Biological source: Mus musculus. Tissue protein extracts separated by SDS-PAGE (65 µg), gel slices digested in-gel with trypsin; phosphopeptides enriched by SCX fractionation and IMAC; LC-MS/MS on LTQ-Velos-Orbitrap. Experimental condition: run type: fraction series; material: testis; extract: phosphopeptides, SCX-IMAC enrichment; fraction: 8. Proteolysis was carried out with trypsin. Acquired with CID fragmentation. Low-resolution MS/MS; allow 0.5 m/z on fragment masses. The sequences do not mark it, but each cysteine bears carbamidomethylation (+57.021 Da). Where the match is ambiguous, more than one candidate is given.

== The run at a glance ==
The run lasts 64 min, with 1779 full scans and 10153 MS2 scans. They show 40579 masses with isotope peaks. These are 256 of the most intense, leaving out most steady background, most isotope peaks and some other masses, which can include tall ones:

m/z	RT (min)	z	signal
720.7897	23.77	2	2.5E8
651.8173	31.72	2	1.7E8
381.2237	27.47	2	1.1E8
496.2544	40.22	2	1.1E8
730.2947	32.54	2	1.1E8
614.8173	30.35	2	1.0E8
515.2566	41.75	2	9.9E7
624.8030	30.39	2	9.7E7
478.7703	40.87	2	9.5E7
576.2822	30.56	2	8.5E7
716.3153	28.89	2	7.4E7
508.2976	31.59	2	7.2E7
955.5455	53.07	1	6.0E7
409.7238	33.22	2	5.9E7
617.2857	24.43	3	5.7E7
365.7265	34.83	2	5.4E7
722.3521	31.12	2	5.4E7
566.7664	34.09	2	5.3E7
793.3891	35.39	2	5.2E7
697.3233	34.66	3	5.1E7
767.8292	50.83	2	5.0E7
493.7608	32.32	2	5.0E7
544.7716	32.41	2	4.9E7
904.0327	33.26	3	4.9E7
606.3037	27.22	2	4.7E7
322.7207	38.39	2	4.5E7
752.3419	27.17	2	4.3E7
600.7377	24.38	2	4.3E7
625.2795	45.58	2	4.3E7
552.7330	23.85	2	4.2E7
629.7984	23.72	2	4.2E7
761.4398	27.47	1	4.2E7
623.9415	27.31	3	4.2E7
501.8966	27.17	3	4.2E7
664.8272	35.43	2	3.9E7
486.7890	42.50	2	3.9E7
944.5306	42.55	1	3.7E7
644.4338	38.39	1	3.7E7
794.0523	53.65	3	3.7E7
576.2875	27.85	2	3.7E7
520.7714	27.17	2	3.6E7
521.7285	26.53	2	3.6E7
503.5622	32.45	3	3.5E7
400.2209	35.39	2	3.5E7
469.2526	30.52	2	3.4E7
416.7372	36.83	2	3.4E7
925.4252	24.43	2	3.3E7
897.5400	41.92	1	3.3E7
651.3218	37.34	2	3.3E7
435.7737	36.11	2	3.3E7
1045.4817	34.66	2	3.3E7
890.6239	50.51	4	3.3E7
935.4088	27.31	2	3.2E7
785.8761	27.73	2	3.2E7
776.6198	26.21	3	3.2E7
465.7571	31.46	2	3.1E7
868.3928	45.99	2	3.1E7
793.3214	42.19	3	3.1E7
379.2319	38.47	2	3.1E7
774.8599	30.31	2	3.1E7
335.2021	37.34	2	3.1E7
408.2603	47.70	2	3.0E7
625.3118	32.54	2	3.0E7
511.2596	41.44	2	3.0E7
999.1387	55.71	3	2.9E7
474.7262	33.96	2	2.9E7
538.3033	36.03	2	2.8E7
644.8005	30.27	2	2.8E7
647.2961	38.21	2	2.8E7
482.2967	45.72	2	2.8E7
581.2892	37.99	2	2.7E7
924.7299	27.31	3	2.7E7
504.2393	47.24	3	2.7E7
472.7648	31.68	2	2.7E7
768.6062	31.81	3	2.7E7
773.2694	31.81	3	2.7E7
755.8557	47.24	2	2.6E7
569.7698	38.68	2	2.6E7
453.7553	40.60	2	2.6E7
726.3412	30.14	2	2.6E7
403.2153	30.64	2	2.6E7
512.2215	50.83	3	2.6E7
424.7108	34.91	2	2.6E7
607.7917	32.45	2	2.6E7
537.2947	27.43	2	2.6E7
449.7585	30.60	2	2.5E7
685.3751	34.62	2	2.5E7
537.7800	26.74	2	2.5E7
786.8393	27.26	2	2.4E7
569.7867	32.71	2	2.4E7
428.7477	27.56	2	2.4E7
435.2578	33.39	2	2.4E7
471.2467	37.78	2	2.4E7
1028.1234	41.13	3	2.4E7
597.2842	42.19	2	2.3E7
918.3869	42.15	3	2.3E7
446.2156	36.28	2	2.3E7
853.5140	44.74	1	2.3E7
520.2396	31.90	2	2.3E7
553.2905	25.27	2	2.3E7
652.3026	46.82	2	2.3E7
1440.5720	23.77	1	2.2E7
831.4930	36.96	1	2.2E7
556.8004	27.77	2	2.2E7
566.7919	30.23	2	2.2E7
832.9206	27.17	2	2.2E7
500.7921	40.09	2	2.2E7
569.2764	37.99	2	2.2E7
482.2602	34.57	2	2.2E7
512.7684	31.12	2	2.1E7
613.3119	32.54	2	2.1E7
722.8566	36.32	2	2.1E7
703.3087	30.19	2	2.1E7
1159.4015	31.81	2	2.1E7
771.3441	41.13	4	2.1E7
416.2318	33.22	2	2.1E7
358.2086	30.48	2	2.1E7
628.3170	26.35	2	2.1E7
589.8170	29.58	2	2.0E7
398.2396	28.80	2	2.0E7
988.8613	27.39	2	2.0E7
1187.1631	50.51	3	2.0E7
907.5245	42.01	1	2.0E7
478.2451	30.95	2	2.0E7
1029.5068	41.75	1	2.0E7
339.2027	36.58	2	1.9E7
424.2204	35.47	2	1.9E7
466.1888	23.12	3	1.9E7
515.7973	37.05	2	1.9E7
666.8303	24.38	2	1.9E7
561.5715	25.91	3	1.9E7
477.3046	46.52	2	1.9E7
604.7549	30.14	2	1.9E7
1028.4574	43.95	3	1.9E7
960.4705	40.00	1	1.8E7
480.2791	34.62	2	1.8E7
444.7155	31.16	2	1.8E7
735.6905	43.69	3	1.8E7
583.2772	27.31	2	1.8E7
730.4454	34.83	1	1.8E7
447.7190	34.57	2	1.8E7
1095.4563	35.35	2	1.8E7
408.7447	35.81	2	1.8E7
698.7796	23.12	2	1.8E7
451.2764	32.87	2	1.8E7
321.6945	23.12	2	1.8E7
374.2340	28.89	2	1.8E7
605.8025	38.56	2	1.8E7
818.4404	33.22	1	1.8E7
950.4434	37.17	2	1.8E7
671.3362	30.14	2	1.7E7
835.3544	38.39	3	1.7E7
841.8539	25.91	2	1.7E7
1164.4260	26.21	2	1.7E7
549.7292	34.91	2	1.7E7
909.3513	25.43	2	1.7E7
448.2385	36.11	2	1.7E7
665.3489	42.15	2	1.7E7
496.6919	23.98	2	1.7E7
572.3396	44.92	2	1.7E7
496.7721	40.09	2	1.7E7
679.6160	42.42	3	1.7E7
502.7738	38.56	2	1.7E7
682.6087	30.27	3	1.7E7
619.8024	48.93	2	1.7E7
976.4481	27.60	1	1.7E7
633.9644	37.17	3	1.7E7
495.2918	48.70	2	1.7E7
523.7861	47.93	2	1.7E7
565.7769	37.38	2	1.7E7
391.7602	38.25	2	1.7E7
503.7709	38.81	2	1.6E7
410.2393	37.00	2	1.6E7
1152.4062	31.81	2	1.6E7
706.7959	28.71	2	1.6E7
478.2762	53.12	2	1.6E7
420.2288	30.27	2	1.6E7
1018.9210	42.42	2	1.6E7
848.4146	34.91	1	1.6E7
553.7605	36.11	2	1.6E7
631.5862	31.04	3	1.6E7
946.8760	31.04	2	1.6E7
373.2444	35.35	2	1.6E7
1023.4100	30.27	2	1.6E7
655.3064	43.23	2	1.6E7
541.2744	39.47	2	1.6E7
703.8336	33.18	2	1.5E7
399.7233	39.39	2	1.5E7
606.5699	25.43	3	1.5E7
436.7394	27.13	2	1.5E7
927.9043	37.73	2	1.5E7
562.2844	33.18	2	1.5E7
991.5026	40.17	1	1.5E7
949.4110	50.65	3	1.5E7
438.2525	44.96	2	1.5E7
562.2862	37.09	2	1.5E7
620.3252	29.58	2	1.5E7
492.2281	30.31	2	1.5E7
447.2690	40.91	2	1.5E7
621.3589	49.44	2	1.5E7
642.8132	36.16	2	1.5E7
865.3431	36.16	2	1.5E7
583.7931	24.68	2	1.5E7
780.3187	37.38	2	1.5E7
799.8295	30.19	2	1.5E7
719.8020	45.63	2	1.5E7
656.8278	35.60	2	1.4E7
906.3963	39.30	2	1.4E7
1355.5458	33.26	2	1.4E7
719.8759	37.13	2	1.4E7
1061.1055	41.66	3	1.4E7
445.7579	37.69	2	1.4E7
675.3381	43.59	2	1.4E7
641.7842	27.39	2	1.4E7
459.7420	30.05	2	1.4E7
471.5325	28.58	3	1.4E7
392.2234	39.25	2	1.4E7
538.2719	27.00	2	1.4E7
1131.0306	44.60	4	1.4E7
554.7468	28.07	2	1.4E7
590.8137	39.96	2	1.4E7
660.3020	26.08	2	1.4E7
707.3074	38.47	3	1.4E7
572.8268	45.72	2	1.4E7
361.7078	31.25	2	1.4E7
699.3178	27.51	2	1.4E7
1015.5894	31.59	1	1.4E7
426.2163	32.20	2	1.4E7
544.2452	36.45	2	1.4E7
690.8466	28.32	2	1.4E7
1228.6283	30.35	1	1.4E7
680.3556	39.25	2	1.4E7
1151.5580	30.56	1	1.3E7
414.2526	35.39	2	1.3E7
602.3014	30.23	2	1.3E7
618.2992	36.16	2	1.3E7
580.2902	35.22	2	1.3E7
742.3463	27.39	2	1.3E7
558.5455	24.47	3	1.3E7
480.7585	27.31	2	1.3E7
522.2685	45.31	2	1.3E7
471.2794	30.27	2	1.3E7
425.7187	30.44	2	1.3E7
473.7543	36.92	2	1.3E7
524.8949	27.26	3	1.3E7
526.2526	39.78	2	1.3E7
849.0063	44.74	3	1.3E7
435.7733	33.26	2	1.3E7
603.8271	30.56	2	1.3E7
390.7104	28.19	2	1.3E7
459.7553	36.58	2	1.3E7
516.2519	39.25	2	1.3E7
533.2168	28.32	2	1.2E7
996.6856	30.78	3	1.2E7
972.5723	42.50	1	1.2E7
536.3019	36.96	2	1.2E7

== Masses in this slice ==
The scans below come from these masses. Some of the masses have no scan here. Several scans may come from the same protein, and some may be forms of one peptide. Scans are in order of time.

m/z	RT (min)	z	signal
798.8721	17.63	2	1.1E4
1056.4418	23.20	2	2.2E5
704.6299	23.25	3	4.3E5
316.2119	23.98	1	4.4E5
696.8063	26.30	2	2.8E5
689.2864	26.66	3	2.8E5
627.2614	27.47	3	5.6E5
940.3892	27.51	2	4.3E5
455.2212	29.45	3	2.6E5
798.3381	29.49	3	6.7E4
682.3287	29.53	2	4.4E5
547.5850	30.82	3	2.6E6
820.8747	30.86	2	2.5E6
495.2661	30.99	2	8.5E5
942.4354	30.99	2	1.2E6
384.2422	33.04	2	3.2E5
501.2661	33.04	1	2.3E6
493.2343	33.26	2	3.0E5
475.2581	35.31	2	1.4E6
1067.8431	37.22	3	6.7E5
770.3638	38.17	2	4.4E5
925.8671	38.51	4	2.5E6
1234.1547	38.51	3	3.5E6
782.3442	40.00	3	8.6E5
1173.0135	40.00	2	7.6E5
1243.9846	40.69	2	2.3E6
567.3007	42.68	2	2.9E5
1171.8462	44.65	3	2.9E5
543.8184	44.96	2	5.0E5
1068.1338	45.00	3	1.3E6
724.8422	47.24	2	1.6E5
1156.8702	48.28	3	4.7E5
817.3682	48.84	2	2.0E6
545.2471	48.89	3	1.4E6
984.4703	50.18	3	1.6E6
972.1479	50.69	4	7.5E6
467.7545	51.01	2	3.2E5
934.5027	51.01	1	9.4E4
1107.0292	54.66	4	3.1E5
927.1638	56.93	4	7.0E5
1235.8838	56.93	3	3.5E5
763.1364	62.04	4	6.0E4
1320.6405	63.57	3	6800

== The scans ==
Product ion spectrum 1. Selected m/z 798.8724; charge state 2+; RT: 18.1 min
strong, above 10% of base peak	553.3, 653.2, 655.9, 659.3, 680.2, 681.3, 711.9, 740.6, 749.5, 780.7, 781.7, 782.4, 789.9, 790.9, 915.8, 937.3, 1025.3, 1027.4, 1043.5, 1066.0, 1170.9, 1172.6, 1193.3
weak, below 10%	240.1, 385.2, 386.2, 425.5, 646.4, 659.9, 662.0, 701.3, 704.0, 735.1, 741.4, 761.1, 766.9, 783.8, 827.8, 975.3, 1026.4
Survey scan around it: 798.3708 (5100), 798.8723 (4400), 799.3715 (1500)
Fragment ions: 659.3 y5; 1043.5 y8; 711.9 y11²⁺; 662.0 b10²⁺; 385.2 y3-H2O; 386.2 y3-NH3; 789.9 precursor-H2O²⁺
ID: (+43.01)-MNHQQQQQQQQK, more likely than not

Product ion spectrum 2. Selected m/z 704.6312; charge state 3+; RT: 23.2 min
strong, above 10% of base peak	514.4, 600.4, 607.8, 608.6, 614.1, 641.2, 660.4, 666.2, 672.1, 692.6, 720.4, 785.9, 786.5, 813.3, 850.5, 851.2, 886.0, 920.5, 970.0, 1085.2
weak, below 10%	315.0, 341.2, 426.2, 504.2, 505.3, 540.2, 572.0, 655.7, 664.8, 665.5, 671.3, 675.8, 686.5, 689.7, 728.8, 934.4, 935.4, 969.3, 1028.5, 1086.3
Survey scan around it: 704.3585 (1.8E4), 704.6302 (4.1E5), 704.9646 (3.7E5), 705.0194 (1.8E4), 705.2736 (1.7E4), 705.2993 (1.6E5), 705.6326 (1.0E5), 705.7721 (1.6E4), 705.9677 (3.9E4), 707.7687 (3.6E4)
Fragment ions: 341.2 y3; 514.4 y10²⁺; 572.0 y11²⁺; 600.4 y12²⁺; 664.8 y13²⁺; 785.9 y15²⁺; 850.5 y16²⁺; 969.3 y18²⁺; 675.8 y19³⁺; 1085.2 b10; 920.5 y18-H3PO4²⁺; 614.1 y18-H3PO4³⁺; 315.0 b4-H3PO4; 686.5 b7-H3PO4; 934.4 b19-H3PO4²⁺; 886.0 y17²⁺ or b18-H3PO4²⁺; 672.1 precursor-H3PO4³⁺; 1086.3 b10 iso1
ID: SSS(+79.97)AENQEGDPGTDKSTPPK, highly likely; S(+79.97)SSAENQEGDPGTDKSTPPK, less likely; SS(+79.97)SAENQEGDPGTDKSTPPK, less likely
The fragments leave the site open.

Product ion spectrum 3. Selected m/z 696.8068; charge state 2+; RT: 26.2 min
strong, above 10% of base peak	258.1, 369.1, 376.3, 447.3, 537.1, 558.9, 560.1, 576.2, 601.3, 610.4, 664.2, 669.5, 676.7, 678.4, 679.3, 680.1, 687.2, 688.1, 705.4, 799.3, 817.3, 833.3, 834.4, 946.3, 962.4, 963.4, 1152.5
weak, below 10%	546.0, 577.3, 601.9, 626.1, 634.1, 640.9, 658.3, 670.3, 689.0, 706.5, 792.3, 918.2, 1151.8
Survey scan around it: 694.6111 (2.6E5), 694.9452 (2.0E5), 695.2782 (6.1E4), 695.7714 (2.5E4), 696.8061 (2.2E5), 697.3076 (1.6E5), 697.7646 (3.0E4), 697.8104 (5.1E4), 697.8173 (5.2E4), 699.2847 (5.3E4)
Fragment ions: 376.3 y3; 447.3 y4; 576.2 y5; 705.4 y6; 833.3 y7; 962.4 y8; 546.0 y9²⁺; 610.4 y10²⁺; 560.1 b4; 817.3 b6; 946.3 b7; 670.3 b5-H2O; 799.3 b6-H2O; 918.2 a7; 577.3 y5 iso1; 706.5 y6 iso1; 834.4 y7 iso1; 963.4 y8 iso1
ID: (+42.01)-MEQEKEEANSR, almost certain

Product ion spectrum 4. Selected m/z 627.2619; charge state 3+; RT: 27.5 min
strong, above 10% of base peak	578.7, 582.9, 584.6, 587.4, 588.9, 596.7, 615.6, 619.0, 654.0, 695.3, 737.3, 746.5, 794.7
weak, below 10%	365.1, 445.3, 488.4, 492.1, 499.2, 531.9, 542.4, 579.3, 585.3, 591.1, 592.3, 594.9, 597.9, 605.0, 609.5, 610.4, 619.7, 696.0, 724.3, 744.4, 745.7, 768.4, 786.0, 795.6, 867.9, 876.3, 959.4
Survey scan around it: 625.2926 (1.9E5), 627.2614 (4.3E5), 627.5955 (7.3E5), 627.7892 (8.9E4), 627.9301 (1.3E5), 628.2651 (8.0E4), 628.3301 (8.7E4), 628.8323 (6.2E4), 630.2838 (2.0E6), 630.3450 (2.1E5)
Fragment ions: 596.7 y11²⁺; 654.0 y12²⁺; 744.4 y13²⁺; 794.7 y14²⁺; 876.3 y15²⁺; 584.6 y15³⁺; 587.4 y11-H2O²⁺; 695.3 y13-H3PO4²⁺; 594.9 precursor-H3PO4³⁺
ID: AGYTT(+79.97)DESSSSSLHTTR, less likely; AGYTTDES(+79.97)SSSSLHTTR, less likely; AGYTTDESSSS(+79.97)SLHTTR, less likely; AGYTTDESSS(+79.97)SSLHTTR, less likely
The fragments leave the site open.

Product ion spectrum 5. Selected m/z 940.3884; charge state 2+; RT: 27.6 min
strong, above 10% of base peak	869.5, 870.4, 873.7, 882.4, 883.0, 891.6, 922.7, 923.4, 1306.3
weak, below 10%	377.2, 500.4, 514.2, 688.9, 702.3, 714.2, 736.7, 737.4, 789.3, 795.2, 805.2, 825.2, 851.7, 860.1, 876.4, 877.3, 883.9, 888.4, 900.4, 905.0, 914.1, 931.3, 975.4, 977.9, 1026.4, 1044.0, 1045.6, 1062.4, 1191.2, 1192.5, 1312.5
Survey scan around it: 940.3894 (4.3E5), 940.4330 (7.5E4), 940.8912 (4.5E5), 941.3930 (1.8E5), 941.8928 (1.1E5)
Fragment ions: 377.2 y3; 514.2 y4; 714.2 y6; 888.4 y8; 975.4 y9; 1062.4 y10; 1306.3 y12; 876.4 y15²⁺; 905.0 y16²⁺; 891.6 precursor-H3PO4²⁺
ID: AGYTT(+79.97)DESSSSSLHTTR, about even; AGY(+79.97)TTDESSSSSLHTTR, less likely; AGYT(+79.97)TDESSSSSLHTTR, less likely
The fragments leave the site open.

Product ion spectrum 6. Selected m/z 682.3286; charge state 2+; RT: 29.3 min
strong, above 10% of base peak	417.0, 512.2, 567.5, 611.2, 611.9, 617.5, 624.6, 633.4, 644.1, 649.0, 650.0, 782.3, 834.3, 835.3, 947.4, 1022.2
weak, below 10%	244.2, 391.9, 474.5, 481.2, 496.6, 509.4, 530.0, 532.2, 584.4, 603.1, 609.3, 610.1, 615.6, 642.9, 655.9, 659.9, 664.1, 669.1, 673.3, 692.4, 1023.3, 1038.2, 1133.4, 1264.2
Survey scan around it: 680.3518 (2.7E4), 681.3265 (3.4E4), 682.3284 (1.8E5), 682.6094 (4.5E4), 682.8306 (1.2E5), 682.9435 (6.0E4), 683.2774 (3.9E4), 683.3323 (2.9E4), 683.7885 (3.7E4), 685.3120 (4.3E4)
Fragment ions: 244.2 y2; 834.3 y7; 947.4 y8; 532.2 y9²⁺; 1133.4 y10; 567.5 y10²⁺; 417.0 b4; 530.0 b5; 512.2 b5-H2O or y4; 633.4 precursor-H3PO4²⁺; 673.3 precursor-H2O²⁺
ID: TEADLPKPTS(+79.97)PK, highly likely; TEADLPKPT(+79.97)SPK, less likely
The fragments leave the site open.

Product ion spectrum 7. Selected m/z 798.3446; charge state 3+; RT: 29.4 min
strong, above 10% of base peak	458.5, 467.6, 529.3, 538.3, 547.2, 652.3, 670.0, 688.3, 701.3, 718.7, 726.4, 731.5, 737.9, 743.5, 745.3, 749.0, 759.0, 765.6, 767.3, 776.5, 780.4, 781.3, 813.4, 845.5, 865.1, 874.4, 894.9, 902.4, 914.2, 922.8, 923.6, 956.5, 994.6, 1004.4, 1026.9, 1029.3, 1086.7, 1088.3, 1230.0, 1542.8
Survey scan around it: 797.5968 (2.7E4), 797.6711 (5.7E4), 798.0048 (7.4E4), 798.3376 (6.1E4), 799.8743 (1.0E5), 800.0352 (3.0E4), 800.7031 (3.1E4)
Fragment ions: 718.7 y13²⁺; 922.8 y17²⁺; 1004.4 y18²⁺; 1088.3 y20²⁺; 726.4 y20³⁺; 745.3 y21³⁺; 547.2 b6; 701.3 b8; 652.3 y12-H2O²⁺; 874.4 y17-H3PO4²⁺; 529.3 b6-H2O; 731.5 y6-H2O or y22-H3PO4³⁺
ID: TGGPAYGPS(+79.97)SDPSTASETESEKR picked at isotope +2, less likely; TGGPAYGPSS(+79.97)DPSTASETESEKR picked at isotope +2, less likely; TGGPAYGPSSDPSTASETES(+79.97)EKR picked at isotope +2, less likely; TGGPAYGPSSDPS(+79.97)TASETESEKR picked at isotope +2, less likely
The fragments leave the site open.

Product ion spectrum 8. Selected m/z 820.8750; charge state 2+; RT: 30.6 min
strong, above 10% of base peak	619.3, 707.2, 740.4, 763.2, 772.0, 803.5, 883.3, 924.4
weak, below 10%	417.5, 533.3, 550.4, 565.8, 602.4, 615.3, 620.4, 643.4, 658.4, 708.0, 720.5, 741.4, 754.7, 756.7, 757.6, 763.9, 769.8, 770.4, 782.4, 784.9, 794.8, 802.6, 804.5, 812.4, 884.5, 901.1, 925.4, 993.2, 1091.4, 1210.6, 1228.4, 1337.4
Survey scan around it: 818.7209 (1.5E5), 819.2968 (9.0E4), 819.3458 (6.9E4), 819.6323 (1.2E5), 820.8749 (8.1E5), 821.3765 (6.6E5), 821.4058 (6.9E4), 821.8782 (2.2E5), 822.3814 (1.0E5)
Fragment ions: 643.4 y5; 740.4 y6; 924.4 y8; 1091.4 y9; 1228.4 y10; 707.2 y12²⁺; 550.4 b5; 901.1 b8; 1337.4 b12; 565.8 y10-H3PO4²⁺; 658.4 y12-H3PO4²⁺; 533.3 b5-NH3; 619.3 b6-H3PO4; 803.5 b8-H3PO4; 883.3 b8-H2O; 772.0 precursor-H3PO4²⁺; 741.4 y6 iso1; 804.5 b8-H3PO4 iso1; 884.5 b8-H2O iso1; 925.4 y8 iso1
ID: LNGQHS(+79.97)PSPPEIER, highly likely

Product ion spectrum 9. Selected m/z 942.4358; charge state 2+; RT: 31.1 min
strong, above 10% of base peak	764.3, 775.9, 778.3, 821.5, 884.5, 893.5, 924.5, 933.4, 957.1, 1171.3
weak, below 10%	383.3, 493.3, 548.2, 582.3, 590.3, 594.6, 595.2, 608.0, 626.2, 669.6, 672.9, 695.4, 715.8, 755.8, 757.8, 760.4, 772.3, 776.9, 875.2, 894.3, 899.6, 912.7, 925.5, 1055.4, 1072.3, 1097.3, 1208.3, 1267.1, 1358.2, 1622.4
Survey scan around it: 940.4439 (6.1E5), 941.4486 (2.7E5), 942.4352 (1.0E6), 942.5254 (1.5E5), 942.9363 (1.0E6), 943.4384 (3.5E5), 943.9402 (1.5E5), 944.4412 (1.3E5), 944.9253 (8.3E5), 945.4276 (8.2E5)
Fragment ions: 957.1 y8; 1072.3 y9; 1171.3 y10; 715.8 y13²⁺; 764.3 y14²⁺; 821.5 y15²⁺; 772.3 y7-H3PO4; 1055.4 y9-NH3; 595.2 b6-NH3; 695.4 b7-H2O; 1097.3 b11-H2O; 1622.4 b15-H2O; 893.5 precursor-H3PO4²⁺; 933.4 precursor-H2O²⁺
ID: EINPSATVDSTETKS(+79.97)PK, about even; EINPSATVDS(+79.97)TETKSPK, less likely; EINPSATVDSTET(+79.97)KSPK, less likely
The fragments leave the site open.

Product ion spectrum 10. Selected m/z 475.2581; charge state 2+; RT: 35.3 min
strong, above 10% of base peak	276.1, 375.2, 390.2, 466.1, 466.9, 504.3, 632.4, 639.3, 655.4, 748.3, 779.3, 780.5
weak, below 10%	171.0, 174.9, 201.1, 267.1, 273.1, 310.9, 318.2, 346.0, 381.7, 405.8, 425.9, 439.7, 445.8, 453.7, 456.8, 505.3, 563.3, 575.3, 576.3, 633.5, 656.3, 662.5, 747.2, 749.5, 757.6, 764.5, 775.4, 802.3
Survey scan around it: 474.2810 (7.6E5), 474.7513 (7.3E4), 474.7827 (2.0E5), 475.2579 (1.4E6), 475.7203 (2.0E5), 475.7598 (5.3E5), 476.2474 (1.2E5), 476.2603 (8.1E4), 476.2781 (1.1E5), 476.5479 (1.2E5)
Fragment ions: 174.9 y1; 375.2 y3; 504.3 y4; 632.4 y5; 779.3 y6; 390.2 y6²⁺; 439.7 y7²⁺; 171.0 b2; 318.2 b3; 575.3 b5; 662.5 b6; 775.4 b7; 466.1 precursor-H2O²⁺; 505.3 y4 iso1; 633.5 y5 iso1; 780.5 y6 iso1
ID: AVFQESIR, almost certain

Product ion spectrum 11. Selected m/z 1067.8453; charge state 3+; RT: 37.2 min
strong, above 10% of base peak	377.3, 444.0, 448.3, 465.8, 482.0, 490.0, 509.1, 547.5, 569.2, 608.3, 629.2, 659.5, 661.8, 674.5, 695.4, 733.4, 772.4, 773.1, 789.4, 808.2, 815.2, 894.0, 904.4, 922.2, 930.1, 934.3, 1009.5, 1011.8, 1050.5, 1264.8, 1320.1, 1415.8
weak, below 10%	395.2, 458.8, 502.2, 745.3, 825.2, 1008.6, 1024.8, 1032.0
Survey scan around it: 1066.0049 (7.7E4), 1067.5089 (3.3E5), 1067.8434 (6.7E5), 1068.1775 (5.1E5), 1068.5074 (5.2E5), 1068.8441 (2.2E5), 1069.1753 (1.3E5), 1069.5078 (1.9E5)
Fragment ions: none
ID: not identified

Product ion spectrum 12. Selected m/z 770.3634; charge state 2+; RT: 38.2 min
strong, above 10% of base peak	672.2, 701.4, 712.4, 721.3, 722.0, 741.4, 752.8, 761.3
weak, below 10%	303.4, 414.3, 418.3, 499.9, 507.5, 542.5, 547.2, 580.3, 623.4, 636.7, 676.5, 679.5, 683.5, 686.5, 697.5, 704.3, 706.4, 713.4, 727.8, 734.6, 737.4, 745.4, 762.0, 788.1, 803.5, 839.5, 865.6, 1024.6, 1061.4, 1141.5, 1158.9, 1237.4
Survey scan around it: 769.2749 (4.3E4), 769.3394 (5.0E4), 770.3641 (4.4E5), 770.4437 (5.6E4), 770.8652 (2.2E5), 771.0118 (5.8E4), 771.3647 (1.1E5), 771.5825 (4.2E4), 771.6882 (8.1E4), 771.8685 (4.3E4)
Fragment ions: 303.4 y2; 418.3 y3; 547.2 y4; 701.4 y6; 580.3 y10²⁺; 636.7 y11²⁺; 839.5 b8; 1237.4 b12; 1061.4 y10-H3PO4; 1141.5 y10-H2O; 623.4 y12-H3PO4²⁺; 507.5 b6-H3PO4; 741.4 b8-H3PO4; 1024.6 b11-H3PO4; 672.2 y13-H3PO4²⁺ or y12²⁺; 721.3 precursor-H3PO4²⁺; 761.3 precursor-H2O²⁺
ID: VPAIGS(+79.97)FSPGEDRK, more likely than not; VPAIGSFS(+79.97)PGEDRK, less likely
The fragments leave the site open.

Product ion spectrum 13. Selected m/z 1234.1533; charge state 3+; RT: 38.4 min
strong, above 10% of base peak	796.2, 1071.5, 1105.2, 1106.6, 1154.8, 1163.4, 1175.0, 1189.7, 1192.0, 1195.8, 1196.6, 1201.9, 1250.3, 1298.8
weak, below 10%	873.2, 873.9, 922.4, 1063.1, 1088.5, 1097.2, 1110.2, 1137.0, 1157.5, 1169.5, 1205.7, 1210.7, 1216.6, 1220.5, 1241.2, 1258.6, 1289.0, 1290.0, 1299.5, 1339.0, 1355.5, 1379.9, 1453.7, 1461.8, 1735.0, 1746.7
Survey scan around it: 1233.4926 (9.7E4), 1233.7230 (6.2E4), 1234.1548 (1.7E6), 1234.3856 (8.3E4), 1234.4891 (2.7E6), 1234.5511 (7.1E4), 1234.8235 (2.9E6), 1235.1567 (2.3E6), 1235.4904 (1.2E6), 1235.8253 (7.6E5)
Fragment ions: 796.2 y7; 1105.2 y10; 1220.5 y11; 1071.5 y20²⁺; 1137.0 b10; 1097.2 b20²⁺; 1241.2 b23²⁺; 1298.8 b24²⁺; 1110.2 b11-H3PO4; 1196.6 b22-H2O²⁺; 1192.0 b23-H3PO4²⁺; 1154.8 y21²⁺ or b21²⁺; 1189.7 y22-H2O²⁺ or y22-NH3²⁺; 1201.9 precursor-H3PO4³⁺
ID: S(+79.97)QGCHPESSSAPSS(+79.97)PDALHTDTADPVLGCSEESK, less likely; SQGCHPESSS(+79.97)APSS(+79.97)PDALHTDTADPVLGCSEESK, less likely; SQGCHPESSSAPS(+79.97)S(+79.97)PDALHTDTADPVLGCSEESK, less likely; S(+79.97)QGCHPESSSAPS(+79.97)SPDALHTDTADPVLGCSEESK, less likely
The fragments leave the site open.

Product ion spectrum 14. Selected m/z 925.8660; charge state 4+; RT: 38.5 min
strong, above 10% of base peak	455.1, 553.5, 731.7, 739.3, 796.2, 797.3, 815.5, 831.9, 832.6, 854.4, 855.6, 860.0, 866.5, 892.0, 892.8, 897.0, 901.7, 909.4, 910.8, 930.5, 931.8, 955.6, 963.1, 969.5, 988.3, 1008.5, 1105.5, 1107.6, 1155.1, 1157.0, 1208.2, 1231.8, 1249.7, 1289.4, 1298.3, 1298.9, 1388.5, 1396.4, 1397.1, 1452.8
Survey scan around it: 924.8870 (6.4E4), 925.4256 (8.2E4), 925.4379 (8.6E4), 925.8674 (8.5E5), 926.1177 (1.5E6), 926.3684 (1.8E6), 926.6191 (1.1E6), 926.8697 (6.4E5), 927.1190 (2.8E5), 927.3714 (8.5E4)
Fragment ions: 739.3 y6; 796.2 y7; 909.4 y8; 455.1 y8²⁺; 1008.5 y9; 1105.5 y10; 553.5 y10²⁺; 831.9 y23³⁺; 963.1 b8; 1208.2 b11; 1298.9 b24²⁺; 1396.4 b26²⁺; 1452.8 b27²⁺; 988.3 b28³⁺; 1249.7 b24-H3PO4²⁺; 1289.4 b24-H2O²⁺; 955.6 b28-H3PO4³⁺; 969.5 b18-H2O²⁺ or b27³⁺; 1155.1 y21²⁺ or b21²⁺; 901.7 precursor-H3PO4⁴⁺; 797.3 y7 iso1
ID: S(+79.97)QGCHPESSSAPSS(+79.97)PDALHTDTADPVLGCSEESK, less likely; SQGCHPESS(+79.97)SAPSS(+79.97)PDALHTDTADPVLGCSEESK, less likely; SQGCHPES(+79.97)SSAPSS(+79.97)PDALHTDTADPVLGCSEESK, less likely; SQGCHPESSS(+79.97)APSS(+79.97)PDALHTDTADPVLGCSEESK, less likely
The fragments leave the site open.

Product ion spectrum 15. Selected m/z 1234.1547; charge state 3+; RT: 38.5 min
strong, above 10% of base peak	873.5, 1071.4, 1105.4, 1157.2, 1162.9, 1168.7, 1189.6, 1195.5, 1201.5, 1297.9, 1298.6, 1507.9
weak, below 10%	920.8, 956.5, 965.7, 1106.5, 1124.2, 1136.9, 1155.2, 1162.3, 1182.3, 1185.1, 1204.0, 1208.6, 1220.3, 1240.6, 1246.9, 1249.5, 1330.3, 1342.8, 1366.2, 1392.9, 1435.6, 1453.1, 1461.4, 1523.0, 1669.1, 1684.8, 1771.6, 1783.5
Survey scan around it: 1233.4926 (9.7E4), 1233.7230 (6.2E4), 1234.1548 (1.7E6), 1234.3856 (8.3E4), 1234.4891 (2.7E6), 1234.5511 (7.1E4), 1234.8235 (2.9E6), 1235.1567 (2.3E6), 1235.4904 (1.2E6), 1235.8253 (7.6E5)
Fragment ions: 1105.4 y10; 1507.9 y14; 965.7 y18²⁺; 1071.4 y20²⁺; 1208.6 b11; 1771.6 b16; 1298.6 b24²⁺; 1453.1 b27²⁺; 956.5 y18-H2O²⁺; 1189.6 y22-H2O²⁺; 1461.4 b14-H3PO4; 1249.5 b24-H3PO4²⁺; 1297.9 b25-H3PO4²⁺; 1201.5 precursor-H3PO4³⁺; 1106.5 y10 iso1
ID: S(+79.97)QGCHPESSSAPSS(+79.97)PDALHTDTADPVLGCSEESK, less likely; SQGCHPESSSAPS(+79.97)S(+79.97)PDALHTDTADPVLGCSEESK, less likely; SQGCHPESSS(+79.97)APSS(+79.97)PDALHTDTADPVLGCSEESK, less likely; SQGCHPESS(+79.97)SAPSS(+79.97)PDALHTDTADPVLGCSEESK, less likely
The fragments leave the site open.

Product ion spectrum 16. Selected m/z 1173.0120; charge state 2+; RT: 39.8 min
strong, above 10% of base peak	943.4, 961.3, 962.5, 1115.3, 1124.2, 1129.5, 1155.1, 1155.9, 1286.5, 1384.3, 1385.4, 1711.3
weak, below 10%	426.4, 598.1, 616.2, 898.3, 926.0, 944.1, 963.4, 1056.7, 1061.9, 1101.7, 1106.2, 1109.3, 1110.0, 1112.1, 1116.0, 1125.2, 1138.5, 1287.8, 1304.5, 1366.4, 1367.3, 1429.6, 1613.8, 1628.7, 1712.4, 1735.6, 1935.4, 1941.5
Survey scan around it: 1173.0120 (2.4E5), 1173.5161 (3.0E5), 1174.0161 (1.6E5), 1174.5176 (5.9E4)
Fragment ions: 616.2 y5; 961.3 y8; 898.3 b8; 1384.3 b12; 1628.7 b14; 1941.5 b17; 598.1 y5-H2O; 943.4 y8-H2O; 1429.6 y12-H2O; 426.4 b4-H3PO4; 1138.5 b10-H2O; 1286.5 b12-H3PO4; 1366.4 b12-H2O; 1124.2 precursor-H3PO4²⁺; 962.5 y8 iso1; 1367.3 b12-H2O iso1; 1385.4 b12 iso1
ID: RSS(+79.97)ISGTEEEEVPFTPDEQK, less likely; RS(+79.97)SISGTEEEEVPFTPDEQK, less likely; RSSIS(+79.97)GTEEEEVPFTPDEQK, less likely; RSSISGT(+79.97)EEEEVPFTPDEQK, less likely
The fragments leave the site open.

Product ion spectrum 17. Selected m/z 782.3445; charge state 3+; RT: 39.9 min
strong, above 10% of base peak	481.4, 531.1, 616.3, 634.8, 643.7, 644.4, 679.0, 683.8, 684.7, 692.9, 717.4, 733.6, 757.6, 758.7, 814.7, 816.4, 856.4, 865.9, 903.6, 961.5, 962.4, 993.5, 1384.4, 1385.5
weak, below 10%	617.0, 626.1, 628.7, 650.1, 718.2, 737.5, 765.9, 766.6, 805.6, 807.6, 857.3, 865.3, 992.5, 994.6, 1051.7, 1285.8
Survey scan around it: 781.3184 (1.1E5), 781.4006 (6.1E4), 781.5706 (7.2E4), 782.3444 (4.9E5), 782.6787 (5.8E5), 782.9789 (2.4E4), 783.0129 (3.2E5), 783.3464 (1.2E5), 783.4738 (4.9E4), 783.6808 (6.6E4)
Fragment ions: 616.3 y5; 717.4 y6; 961.5 y8; 481.4 y8²⁺; 531.1 y9²⁺; 1051.7 y18²⁺; 692.9 b12²⁺; 814.7 b14²⁺; 683.8 b12-H2O²⁺; 765.9 b14-H3PO4²⁺; 816.4 b15-H3PO4²⁺; 856.4 b15-H2O²⁺; 643.7 b11²⁺ or b12-H3PO4²⁺; 865.3 b15²⁺ or b16-H3PO4²⁺; 718.2 y6 iso1; 962.4 y8 iso1
ID: RSSIS(+79.97)GTEEEEVPFTPDEQK, less likely; RSS(+79.97)ISGTEEEEVPFTPDEQK, less likely; RS(+79.97)SISGTEEEEVPFTPDEQK, less likely; RSSISGT(+79.97)EEEEVPFTPDEQK, less likely
The fragments leave the site open.

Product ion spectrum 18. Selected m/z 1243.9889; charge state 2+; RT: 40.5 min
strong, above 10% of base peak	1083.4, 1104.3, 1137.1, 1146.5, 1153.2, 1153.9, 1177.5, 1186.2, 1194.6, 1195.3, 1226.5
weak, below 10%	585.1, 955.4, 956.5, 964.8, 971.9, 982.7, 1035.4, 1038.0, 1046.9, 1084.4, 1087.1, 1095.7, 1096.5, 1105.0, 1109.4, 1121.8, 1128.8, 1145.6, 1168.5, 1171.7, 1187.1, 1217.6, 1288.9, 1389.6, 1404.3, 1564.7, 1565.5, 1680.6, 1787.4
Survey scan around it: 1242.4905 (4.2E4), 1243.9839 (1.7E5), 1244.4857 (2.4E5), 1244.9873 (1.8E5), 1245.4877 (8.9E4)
Fragment ions: 1035.4 y8; 1404.3 y11; 585.1 b5; 955.4 b8; 1083.4 b9; 1565.5 b13; 1680.6 b14; 1095.7 b18²⁺; 1153.2 b19²⁺; 1046.9 b18-H3PO4²⁺; 1104.3 b19-H3PO4²⁺; 1195.3 precursor-H3PO4²⁺; 1084.4 b9 iso1
ID: KQSQIQNQQS(+79.97)SDLDS(+79.97)DVEDY, about even; KQSQIQNQQSS(+79.97)DLDS(+79.97)DVEDY, about even
The fragments leave the site open.

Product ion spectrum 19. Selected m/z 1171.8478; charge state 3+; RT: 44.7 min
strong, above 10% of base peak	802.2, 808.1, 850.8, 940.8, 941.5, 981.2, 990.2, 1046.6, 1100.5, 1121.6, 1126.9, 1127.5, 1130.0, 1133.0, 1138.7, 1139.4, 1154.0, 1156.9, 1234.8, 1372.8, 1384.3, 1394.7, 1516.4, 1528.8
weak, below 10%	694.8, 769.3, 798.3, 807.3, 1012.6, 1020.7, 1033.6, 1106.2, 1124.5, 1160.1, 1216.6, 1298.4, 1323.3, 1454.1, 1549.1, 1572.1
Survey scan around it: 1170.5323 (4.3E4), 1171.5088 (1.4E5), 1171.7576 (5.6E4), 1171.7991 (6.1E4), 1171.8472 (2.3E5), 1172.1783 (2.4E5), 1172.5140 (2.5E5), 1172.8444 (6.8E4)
Fragment ions: 802.2 y7; 990.2 y17²⁺; 1046.6 y18²⁺; 1372.8 y24²⁺; 1133.0 y30³⁺; 769.3 b7; 981.2 b9; 1298.4 y11-H2O; 1572.1 y29-H3PO4²⁺; 941.5 y16²⁺ or b17-H2O²⁺; 1516.4 y13 or b14-H2O; 1138.7 precursor-H3PO4³⁺
ID: DRGETPLPDS(+79.97)EGSIPTS(+79.97)PEAEEKQPMGEIQK picked at isotope +1, less likely; DRGETPLPDSEGS(+79.97)IPTS(+79.97)PEAEEKQPMGEIQK picked at isotope +1, less likely; DRGETPLPDS(+79.97)EGSIPT(+79.97)SPEAEEKQPMGEIQK picked at isotope +1, less likely; DRGETPLPDSEGS(+79.97)IPT(+79.97)SPEAEEKQPMGEIQK picked at isotope +1, less likely
The fragments leave the site open.

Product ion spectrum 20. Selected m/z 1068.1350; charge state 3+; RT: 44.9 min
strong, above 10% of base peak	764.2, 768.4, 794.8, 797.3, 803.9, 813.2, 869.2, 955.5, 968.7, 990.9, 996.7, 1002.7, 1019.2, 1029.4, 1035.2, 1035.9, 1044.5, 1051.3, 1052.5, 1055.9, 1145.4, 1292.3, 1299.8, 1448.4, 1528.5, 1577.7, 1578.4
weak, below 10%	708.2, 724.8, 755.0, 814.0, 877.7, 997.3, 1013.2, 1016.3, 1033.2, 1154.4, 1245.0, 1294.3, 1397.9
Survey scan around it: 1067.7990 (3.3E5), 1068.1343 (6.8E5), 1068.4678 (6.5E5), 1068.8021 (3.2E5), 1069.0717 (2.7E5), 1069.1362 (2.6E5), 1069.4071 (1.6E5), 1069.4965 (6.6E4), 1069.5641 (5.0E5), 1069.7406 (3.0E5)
Fragment ions: 797.3 y7; 1051.3 y9; 955.5 y17²⁺; 1292.3 b13; 1448.4 b15; 724.8 b15²⁺; 1577.7 b16; 1528.5 b29²⁺; 1019.2 b29³⁺; 1055.9 y20-H3PO4²⁺; 764.2 y13²⁺ or y14-H3PO4²⁺; 813.2 y14²⁺ or b9-NH3; 877.7 y15²⁺ or y16-H3PO4²⁺; 1013.2 y18²⁺ or b29-H2O³⁺; 1035.2 precursor-H3PO4³⁺
ID: SLGYHSGAGYSPDGVEPIS(+79.97)PVSS(+79.97)PSLTHDK picked at isotope +1, about even; SLGYHSGAGYSPDGVEPISPVS(+79.97)S(+79.97)PSLTHDK picked at isotope +1, less likely; SLGYHSGAGYSPDGVEPIS(+79.97)PVS(+79.97)SPSLTHDK picked at isotope +1, less likely
The fragments leave the site open.

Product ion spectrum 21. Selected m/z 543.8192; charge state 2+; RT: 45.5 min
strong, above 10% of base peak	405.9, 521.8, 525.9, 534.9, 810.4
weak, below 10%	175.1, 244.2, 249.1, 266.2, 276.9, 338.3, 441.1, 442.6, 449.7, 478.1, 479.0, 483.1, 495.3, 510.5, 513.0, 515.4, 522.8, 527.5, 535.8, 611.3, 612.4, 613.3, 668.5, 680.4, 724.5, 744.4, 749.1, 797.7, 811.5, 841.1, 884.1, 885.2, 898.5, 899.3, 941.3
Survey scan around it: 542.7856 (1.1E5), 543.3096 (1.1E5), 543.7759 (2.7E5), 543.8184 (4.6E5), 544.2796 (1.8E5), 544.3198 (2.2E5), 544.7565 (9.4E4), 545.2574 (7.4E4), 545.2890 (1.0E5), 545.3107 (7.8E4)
Fragment ions: none
ID: none found

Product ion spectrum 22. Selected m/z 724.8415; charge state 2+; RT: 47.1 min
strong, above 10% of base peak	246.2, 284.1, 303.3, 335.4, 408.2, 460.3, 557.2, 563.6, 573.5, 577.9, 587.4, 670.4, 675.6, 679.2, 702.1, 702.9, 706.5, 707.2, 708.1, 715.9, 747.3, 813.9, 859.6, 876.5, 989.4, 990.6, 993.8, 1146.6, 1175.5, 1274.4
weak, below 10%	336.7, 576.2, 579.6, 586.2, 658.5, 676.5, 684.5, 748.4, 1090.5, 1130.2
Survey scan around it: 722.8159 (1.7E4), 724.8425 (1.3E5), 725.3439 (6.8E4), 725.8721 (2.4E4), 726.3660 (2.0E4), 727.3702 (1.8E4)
Fragment ions: 303.3 y2; 587.4 y5; 747.3 y6; 876.5 y7; 989.4 y8; 1175.5 y9; 460.3 b3; 573.5 b4; 702.1 b5; 1146.6 b9; 1274.4 b10; 579.6 y9-H2O²⁺; 246.2 a2; 715.9 precursor-H2O²⁺; 748.4 y6 iso1; 990.6 y8 iso1
ID: CLWLECNGIQR, almost certain

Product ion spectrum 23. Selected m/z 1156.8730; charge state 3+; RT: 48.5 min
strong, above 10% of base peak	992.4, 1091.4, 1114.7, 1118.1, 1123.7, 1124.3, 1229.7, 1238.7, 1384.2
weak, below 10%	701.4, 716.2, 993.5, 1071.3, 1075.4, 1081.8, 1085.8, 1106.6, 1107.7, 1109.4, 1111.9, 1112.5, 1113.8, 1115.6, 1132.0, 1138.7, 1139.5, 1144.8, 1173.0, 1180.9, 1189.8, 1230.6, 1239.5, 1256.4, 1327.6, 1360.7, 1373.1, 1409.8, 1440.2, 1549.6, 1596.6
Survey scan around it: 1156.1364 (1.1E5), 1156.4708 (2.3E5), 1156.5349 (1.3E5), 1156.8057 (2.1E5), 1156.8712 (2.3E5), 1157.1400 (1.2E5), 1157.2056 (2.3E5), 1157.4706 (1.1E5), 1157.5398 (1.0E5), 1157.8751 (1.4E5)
Fragment ions: 992.4 y9; 1256.4 y11; 1327.6 y12; 1384.2 y25²⁺; 701.4 b6; 1189.8 b22-H3PO4²⁺; 1549.6 b29-H3PO4²⁺; 1071.3 b19²⁺ or b9; 1106.6 b20²⁺ or y21-H2O²⁺; 1229.7 b22-H2O²⁺ or y12-H3PO4; 1124.3 precursor-H3PO4³⁺; 993.5 y9 iso1
ID: TLKETQPWSS(+79.97)PKGSEGYLAATYPAVGQTS(+79.97)PR picked at isotope +1, about even; TLKETQPWSSPKGS(+79.97)EGYLAATYPAVGQTS(+79.97)PR picked at isotope +1, less likely; TLKETQPWS(+79.97)SPKGSEGYLAATYPAVGQTS(+79.97)PR picked at isotope +1, less likely; TLKETQPWSS(+79.97)PKGSEGYLAATYPAVGQT(+79.97)SPR picked at isotope +1, less likely
The fragments leave the site open.

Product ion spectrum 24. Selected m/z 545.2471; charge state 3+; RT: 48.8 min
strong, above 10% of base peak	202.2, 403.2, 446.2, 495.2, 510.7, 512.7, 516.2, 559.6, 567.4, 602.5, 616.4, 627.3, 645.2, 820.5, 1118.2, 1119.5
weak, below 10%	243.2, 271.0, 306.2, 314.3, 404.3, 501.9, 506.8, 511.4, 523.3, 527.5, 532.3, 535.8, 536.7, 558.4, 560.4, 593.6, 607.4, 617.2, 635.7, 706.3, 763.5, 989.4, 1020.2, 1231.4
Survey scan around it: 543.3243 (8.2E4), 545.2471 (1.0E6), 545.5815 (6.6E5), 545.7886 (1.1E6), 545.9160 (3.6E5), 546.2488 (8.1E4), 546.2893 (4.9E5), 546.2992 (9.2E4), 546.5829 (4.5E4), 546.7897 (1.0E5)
Fragment ions: 306.2 y2; 403.2 y3; 202.2 y3²⁺; 516.2 y4; 645.2 y5; 635.7 y10²⁺; 989.4 b8; 495.2 b8²⁺; 1118.2 b9; 559.6 b9²⁺; 1231.4 b10; 616.4 b10²⁺; 446.2 b8-H3PO4²⁺; 510.7 b9-H3PO4²⁺; 567.4 b10-H3PO4²⁺; 607.4 b10-H2O²⁺; 404.3 y3 iso1
ID: LLHLDS(+79.97)DDEIPMR, highly likely

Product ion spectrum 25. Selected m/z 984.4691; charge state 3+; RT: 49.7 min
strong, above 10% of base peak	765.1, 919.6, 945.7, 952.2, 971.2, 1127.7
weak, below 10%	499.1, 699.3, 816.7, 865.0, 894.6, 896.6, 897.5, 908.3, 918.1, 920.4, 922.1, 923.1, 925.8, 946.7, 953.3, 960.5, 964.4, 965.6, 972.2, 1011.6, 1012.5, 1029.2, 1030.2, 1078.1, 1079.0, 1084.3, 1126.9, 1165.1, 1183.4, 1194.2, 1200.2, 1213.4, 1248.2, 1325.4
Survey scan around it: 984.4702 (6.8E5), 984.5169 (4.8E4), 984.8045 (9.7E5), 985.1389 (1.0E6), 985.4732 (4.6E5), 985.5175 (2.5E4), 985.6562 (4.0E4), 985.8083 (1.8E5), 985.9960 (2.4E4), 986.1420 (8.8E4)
Fragment ions: 1011.6 y9; 765.1 y14²⁺; 945.7 y17²⁺; 1029.2 y18²⁺; 699.3 b7; 971.2 b18²⁺; 1084.3 b20²⁺; 1078.1 y20-H3PO4²⁺; 964.4 b10-H3PO4; 922.1 b18-H3PO4²⁺; 1126.9 y10 or y20²⁺; 952.2 precursor-H3PO4³⁺; 965.6 b10-H3PO4 iso1; 1012.5 y9 iso1
ID: SLAGKLEPVS(+79.97)PPS(+79.97)PPHADPELELAPSR, more likely than not; S(+79.97)LAGKLEPVSPPS(+79.97)PPHADPELELAPSR, less likely
The fragments leave the site open.

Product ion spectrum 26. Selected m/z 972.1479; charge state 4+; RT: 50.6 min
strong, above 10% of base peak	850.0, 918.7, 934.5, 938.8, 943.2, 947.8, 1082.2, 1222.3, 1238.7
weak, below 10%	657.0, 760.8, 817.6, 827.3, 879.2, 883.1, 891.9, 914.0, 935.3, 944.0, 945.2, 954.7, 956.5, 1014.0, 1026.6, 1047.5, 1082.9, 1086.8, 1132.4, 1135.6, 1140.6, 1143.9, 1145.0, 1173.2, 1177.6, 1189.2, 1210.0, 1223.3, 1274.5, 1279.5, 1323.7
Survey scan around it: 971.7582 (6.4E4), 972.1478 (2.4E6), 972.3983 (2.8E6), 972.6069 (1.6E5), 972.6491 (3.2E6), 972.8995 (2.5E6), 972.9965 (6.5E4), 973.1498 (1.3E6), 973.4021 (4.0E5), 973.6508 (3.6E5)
Fragment ions: 827.3 y14²⁺; 956.5 y16²⁺; 1014.0 y17²⁺; 1238.7 y20²⁺; 1323.7 y22²⁺; 1274.5 y22-H3PO4²⁺; 1279.5 b12-H2O; 938.8 b17-H3PO4²⁺; 947.8 precursor-H3PO4⁴⁺
ID: EQTGQMADHLEGLS(+79.97)S(+79.97)DDEETSTDITNFNLEKDR, about even; EQT(+79.97)GQMADHLEGLS(+79.97)SDDEETSTDITNFNLEKDR, less likely; EQT(+79.97)GQMADHLEGLSS(+79.97)DDEETSTDITNFNLEKDR, less likely
The fragments leave the site open.

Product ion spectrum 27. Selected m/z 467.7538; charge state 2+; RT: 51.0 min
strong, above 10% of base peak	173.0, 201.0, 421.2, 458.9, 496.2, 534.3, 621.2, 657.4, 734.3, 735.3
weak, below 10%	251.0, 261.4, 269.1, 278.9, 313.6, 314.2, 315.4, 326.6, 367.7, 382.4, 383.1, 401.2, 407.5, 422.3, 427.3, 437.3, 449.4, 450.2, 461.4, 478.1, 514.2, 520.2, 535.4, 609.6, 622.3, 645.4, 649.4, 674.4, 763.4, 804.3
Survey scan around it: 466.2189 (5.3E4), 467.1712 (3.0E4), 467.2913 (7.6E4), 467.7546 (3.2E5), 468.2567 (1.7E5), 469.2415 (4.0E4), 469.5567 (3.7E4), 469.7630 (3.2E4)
Fragment ions: 421.2 y3; 534.3 y4; 621.2 y5; 734.3 y6; 367.7 y6²⁺; 201.0 b2; 314.2 b3; 401.2 b4; 514.2 b5; 645.4 b6; 496.2 b5-H2O; 173.0 a2; 458.9 precursor-H2O²⁺; 422.3 y3 iso1; 535.4 y4 iso1; 622.3 y5 iso1; 735.3 y6 iso1
ID: SILSLMDR, almost certain

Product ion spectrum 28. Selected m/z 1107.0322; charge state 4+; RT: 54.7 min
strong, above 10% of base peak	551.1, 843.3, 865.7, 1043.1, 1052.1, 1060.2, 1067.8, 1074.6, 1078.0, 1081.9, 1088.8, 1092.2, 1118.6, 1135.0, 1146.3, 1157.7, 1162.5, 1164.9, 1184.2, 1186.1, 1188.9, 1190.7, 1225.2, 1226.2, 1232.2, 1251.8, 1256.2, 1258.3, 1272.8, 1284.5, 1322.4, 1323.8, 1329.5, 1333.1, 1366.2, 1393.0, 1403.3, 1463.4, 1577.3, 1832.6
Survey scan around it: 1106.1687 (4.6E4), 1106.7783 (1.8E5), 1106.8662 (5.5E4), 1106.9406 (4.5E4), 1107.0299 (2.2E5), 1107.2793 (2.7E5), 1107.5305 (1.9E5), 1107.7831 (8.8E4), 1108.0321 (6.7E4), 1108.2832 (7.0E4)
Fragment ions: none
ID: none found

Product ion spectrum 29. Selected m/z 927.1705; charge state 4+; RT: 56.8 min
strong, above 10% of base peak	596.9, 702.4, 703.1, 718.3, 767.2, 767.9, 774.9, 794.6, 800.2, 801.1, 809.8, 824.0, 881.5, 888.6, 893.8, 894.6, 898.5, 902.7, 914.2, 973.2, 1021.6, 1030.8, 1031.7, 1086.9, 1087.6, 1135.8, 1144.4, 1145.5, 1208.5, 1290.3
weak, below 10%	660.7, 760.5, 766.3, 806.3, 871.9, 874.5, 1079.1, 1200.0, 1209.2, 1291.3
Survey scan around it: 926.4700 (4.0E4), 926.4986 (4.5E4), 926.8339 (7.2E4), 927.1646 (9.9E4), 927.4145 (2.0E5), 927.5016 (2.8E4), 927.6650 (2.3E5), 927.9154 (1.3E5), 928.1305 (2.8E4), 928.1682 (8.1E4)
Fragment ions: 973.2 y16²⁺; 1030.8 y17²⁺; 1144.4 y19²⁺; 806.3 y20³⁺; 767.2 b14²⁺; 824.0 b15²⁺; 881.5 b16²⁺; 1135.8 y19-H2O²⁺; 894.6 y23-H3PO4³⁺; 596.9 b12-H3PO4²⁺; 660.7 b13-H3PO4²⁺; 718.3 b14-H3PO4²⁺; 774.9 b15-H3PO4²⁺; 1208.5 b22²⁺ or y20²⁺; 1290.3 b12 or b23²⁺; 902.7 precursor-H3PO4⁴⁺
ID: KGS(+79.97)DDDGGDS(+79.97)PVQDIDTPEVDLYQLQVNTLRR, highly likely

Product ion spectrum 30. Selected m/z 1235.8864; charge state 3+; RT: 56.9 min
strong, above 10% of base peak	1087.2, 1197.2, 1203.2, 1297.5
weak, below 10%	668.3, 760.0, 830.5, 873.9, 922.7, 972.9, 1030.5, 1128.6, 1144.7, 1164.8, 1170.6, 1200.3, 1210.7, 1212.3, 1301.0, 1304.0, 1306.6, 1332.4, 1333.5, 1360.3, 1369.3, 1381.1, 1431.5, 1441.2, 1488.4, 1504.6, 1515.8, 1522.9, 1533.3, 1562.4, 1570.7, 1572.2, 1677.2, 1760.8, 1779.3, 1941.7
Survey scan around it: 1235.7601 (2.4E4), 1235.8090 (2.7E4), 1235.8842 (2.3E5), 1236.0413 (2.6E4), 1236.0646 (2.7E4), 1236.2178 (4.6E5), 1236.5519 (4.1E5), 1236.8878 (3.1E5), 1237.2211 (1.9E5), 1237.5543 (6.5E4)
Same neutral mass as scan 29, in a different charge state and at about the same time. Shared peaks include that scan's y16²⁺, y17²⁺ and y19²⁺.
Fragment ions: 760.0 y12²⁺; 873.9 y14²⁺; 972.9 y16²⁺; 1030.5 y17²⁺; 1087.2 y18²⁺; 1144.7 y19²⁺; 1306.6 y22²⁺; 1504.6 y26²⁺; 1562.4 y27²⁺; 1677.2 y29²⁺; 1760.8 y30²⁺; 1533.3 b14; 1297.5 y22-H2O²⁺; 1570.7 y28-H3PO4²⁺; 1941.7 b18-H2O; 1572.2 b28-H2O²⁺; 1203.2 precursor-H3PO4³⁺
ID: KGS(+79.97)DDDGGDS(+79.97)PVQDIDTPEVDLYQLQVNTLRR, highly likely

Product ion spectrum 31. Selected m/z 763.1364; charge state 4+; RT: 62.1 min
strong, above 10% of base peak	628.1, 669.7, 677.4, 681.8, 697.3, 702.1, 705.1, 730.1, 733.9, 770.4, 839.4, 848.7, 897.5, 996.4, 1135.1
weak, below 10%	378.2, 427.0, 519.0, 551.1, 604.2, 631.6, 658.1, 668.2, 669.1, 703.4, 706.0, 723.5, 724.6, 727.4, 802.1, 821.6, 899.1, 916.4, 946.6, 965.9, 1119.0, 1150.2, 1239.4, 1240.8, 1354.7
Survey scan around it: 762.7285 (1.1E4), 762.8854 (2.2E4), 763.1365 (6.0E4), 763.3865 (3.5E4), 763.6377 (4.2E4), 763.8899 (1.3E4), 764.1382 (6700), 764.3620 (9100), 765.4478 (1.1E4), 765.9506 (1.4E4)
Fragment ions: 604.2 y5; 848.7 y15²⁺; 1354.7 y24²⁺; 677.4 b12²⁺; 965.9 b17²⁺; 839.4 y15-H2O²⁺
ID: VLELDNVKSEIIPMFSNLASDEQDSVR picked at isotope +1, less likely

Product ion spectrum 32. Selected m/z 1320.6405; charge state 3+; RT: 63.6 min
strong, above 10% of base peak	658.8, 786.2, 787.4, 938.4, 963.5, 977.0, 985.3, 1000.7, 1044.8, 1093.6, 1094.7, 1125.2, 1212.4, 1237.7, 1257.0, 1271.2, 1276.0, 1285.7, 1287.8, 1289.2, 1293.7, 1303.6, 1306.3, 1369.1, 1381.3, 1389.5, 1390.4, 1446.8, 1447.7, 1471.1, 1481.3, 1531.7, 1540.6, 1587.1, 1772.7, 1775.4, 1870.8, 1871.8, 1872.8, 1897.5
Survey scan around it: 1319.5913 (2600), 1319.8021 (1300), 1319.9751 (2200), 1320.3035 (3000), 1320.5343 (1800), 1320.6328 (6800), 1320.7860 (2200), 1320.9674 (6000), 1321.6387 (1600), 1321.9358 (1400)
Fragment ions: 786.2 y8; 1125.2 y11; 1389.5 y13; 938.4 y17²⁺; 1257.0 y23²⁺; 985.3 b9; 1772.7 b16; 1285.7 b23²⁺; 1587.1 b28²⁺; 1369.1 b25-H3PO4²⁺; 1044.8 y19²⁺ or y20-H3PO4²⁺; 1212.4 b22-NH3²⁺ or b22-H2O²⁺; 1287.8 precursor-H3PO4³⁺; 1390.4 y13 iso1
ID: GKEIDLESIFSLN(+0.98)PDLVPDEDIEPS(+79.97)PELPPPSSSSK picked at isotope +1, highly likely

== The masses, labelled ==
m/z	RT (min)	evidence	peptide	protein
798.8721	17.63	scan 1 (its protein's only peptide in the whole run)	(+43.01)-MNHQQQQQQQQK (uncertain)	Usp7, if the peptide is right (rests on one peptide)
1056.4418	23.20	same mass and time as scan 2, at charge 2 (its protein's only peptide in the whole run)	SSS(+79.97)AENQEGDPGTDKSTPPK (site uncertain)	Nsd2 (rests on one peptide)
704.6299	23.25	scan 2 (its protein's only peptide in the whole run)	SSS(+79.97)AENQEGDPGTDKSTPPK (site uncertain)	Nsd2 (rests on one peptide)
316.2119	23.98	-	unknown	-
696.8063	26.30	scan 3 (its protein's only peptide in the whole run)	(+42.01)-MEQEKEEANSR	Rexo5 (rests on one peptide)
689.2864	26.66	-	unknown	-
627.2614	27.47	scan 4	AGYTT(+79.97)DESSSSSLHTTR (only a guess)	Fxr2, if the peptide is right
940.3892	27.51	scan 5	AGYTT(+79.97)DESSSSSLHTTR (site uncertain)	Fxr2
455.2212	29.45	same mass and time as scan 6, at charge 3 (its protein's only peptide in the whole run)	TEADLPKPTS(+79.97)PK (site uncertain)	Sh3bp1 (rests on one peptide)
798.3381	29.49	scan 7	TGGPAYGPS(+79.97)SDPSTASETESEKR picked at isotope +2 (only a guess)	Fxr2, if the peptide is right
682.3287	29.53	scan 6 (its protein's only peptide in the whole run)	TEADLPKPTS(+79.97)PK (site uncertain)	Sh3bp1 (rests on one peptide)
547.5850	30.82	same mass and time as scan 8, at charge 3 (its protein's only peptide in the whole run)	LNGQHS(+79.97)PSPPEIER	Rbm46 (rests on one peptide)
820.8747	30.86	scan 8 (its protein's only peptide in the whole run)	LNGQHS(+79.97)PSPPEIER	Rbm46 (rests on one peptide)
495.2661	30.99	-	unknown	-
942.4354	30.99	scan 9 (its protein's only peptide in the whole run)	EINPSATVDSTETKS(+79.97)PK (site uncertain)	Nek1 (rests on one peptide)
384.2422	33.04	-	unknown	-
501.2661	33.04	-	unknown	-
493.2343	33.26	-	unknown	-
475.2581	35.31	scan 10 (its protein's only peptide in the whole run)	AVFQESIR	Kif2a (rests on one peptide)
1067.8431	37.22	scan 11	unknown	-
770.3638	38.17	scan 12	VPAIGS(+79.97)FSPGEDRK (site uncertain)	Mylk
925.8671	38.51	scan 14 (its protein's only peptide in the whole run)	S(+79.97)QGCHPESSSAPSS(+79.97)PDALHTDTADPVLGCSEESK (only a guess)	Aplf, if the peptide is right (rests on one peptide)
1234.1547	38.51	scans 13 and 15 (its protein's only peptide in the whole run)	S(+79.97)QGCHPESSSAPSS(+79.97)PDALHTDTADPVLGCSEESK (only a guess)	Aplf, if the peptide is right (rests on one peptide)
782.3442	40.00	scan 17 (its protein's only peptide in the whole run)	RSSIS(+79.97)GTEEEEVPFTPDEQK (site uncertain)	Zfp185 (rests on one peptide)
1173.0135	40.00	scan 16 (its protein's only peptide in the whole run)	RSS(+79.97)ISGTEEEEVPFTPDEQK (site uncertain)	Zfp185 (rests on one peptide)
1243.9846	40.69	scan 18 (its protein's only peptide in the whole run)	KQSQIQNQQS(+79.97)SDLDS(+79.97)DVEDY (site uncertain)	Lig1 (rests on one peptide)
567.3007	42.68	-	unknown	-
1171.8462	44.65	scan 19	DRGETPLPDS(+79.97)EGSIPTS(+79.97)PEAEEKQPMGEIQK picked at isotope +1 (site uncertain)	Dnaaf1
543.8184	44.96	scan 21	unknown	-
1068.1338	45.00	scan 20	SLGYHSGAGYSPDGVEPIS(+79.97)PVSS(+79.97)PSLTHDK picked at isotope +1 (uncertain)	Ncor2, if the peptide is right
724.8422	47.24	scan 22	CLWLECNGIQR	Dnaaf1
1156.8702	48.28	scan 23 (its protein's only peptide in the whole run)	TLKETQPWSS(+79.97)PKGSEGYLAATYPAVGQTS(+79.97)PR picked at isotope +1 (uncertain)	Nf1, if the peptide is right (rests on one peptide)
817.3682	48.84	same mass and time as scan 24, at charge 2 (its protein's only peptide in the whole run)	LLHLDS(+79.97)DDEIPMR	Cspp1 (rests on one peptide)
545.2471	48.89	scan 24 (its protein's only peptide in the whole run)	LLHLDS(+79.97)DDEIPMR	Cspp1 (rests on one peptide)
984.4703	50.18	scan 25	SLAGKLEPVS(+79.97)PPS(+79.97)PPHADPELELAPSR (site uncertain)	Ncor2
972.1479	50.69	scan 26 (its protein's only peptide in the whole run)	EQTGQMADHLEGLS(+79.97)S(+79.97)DDEETSTDITNFNLEKDR (uncertain)	Paxbp1, if the peptide is right (rests on one peptide)
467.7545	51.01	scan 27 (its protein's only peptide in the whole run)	SILSLMDR	Fam118a (rests on one peptide)
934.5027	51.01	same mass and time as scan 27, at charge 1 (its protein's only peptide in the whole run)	SILSLMDR	Fam118a (rests on one peptide)
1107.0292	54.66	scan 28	unknown	-
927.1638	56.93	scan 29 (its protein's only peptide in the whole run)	KGS(+79.97)DDDGGDS(+79.97)PVQDIDTPEVDLYQLQVNTLRR	Sap30 (rests on one peptide)
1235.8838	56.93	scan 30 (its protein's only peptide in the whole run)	KGS(+79.97)DDDGGDS(+79.97)PVQDIDTPEVDLYQLQVNTLRR	Sap30 (rests on one peptide)
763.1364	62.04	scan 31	VLELDNVKSEIIPMFSNLASDEQDSVR picked at isotope +1 (only a guess)	Ppp2r1a, if the peptide is right
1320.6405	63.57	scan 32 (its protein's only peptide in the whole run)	GKEIDLESIFSLN(+0.98)PDLVPDEDIEPS(+79.97)PELPPPSSSSK picked at isotope +1	Kif2a (rests on one peptide)

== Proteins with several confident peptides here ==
- Scans 10 and 32: 2 peptides of Kinesin-like protein KIF2A (Kif2a, P28740). These scans cover residues 51-86 and 629-636 of its 705 residues.
- Scans 19 and 22: 2 peptides of Dynein axonemal assembly factor 1 (Dnaaf1, Q9D2H9). These scans cover residues 127-137 and 333-363 of its 634 residues.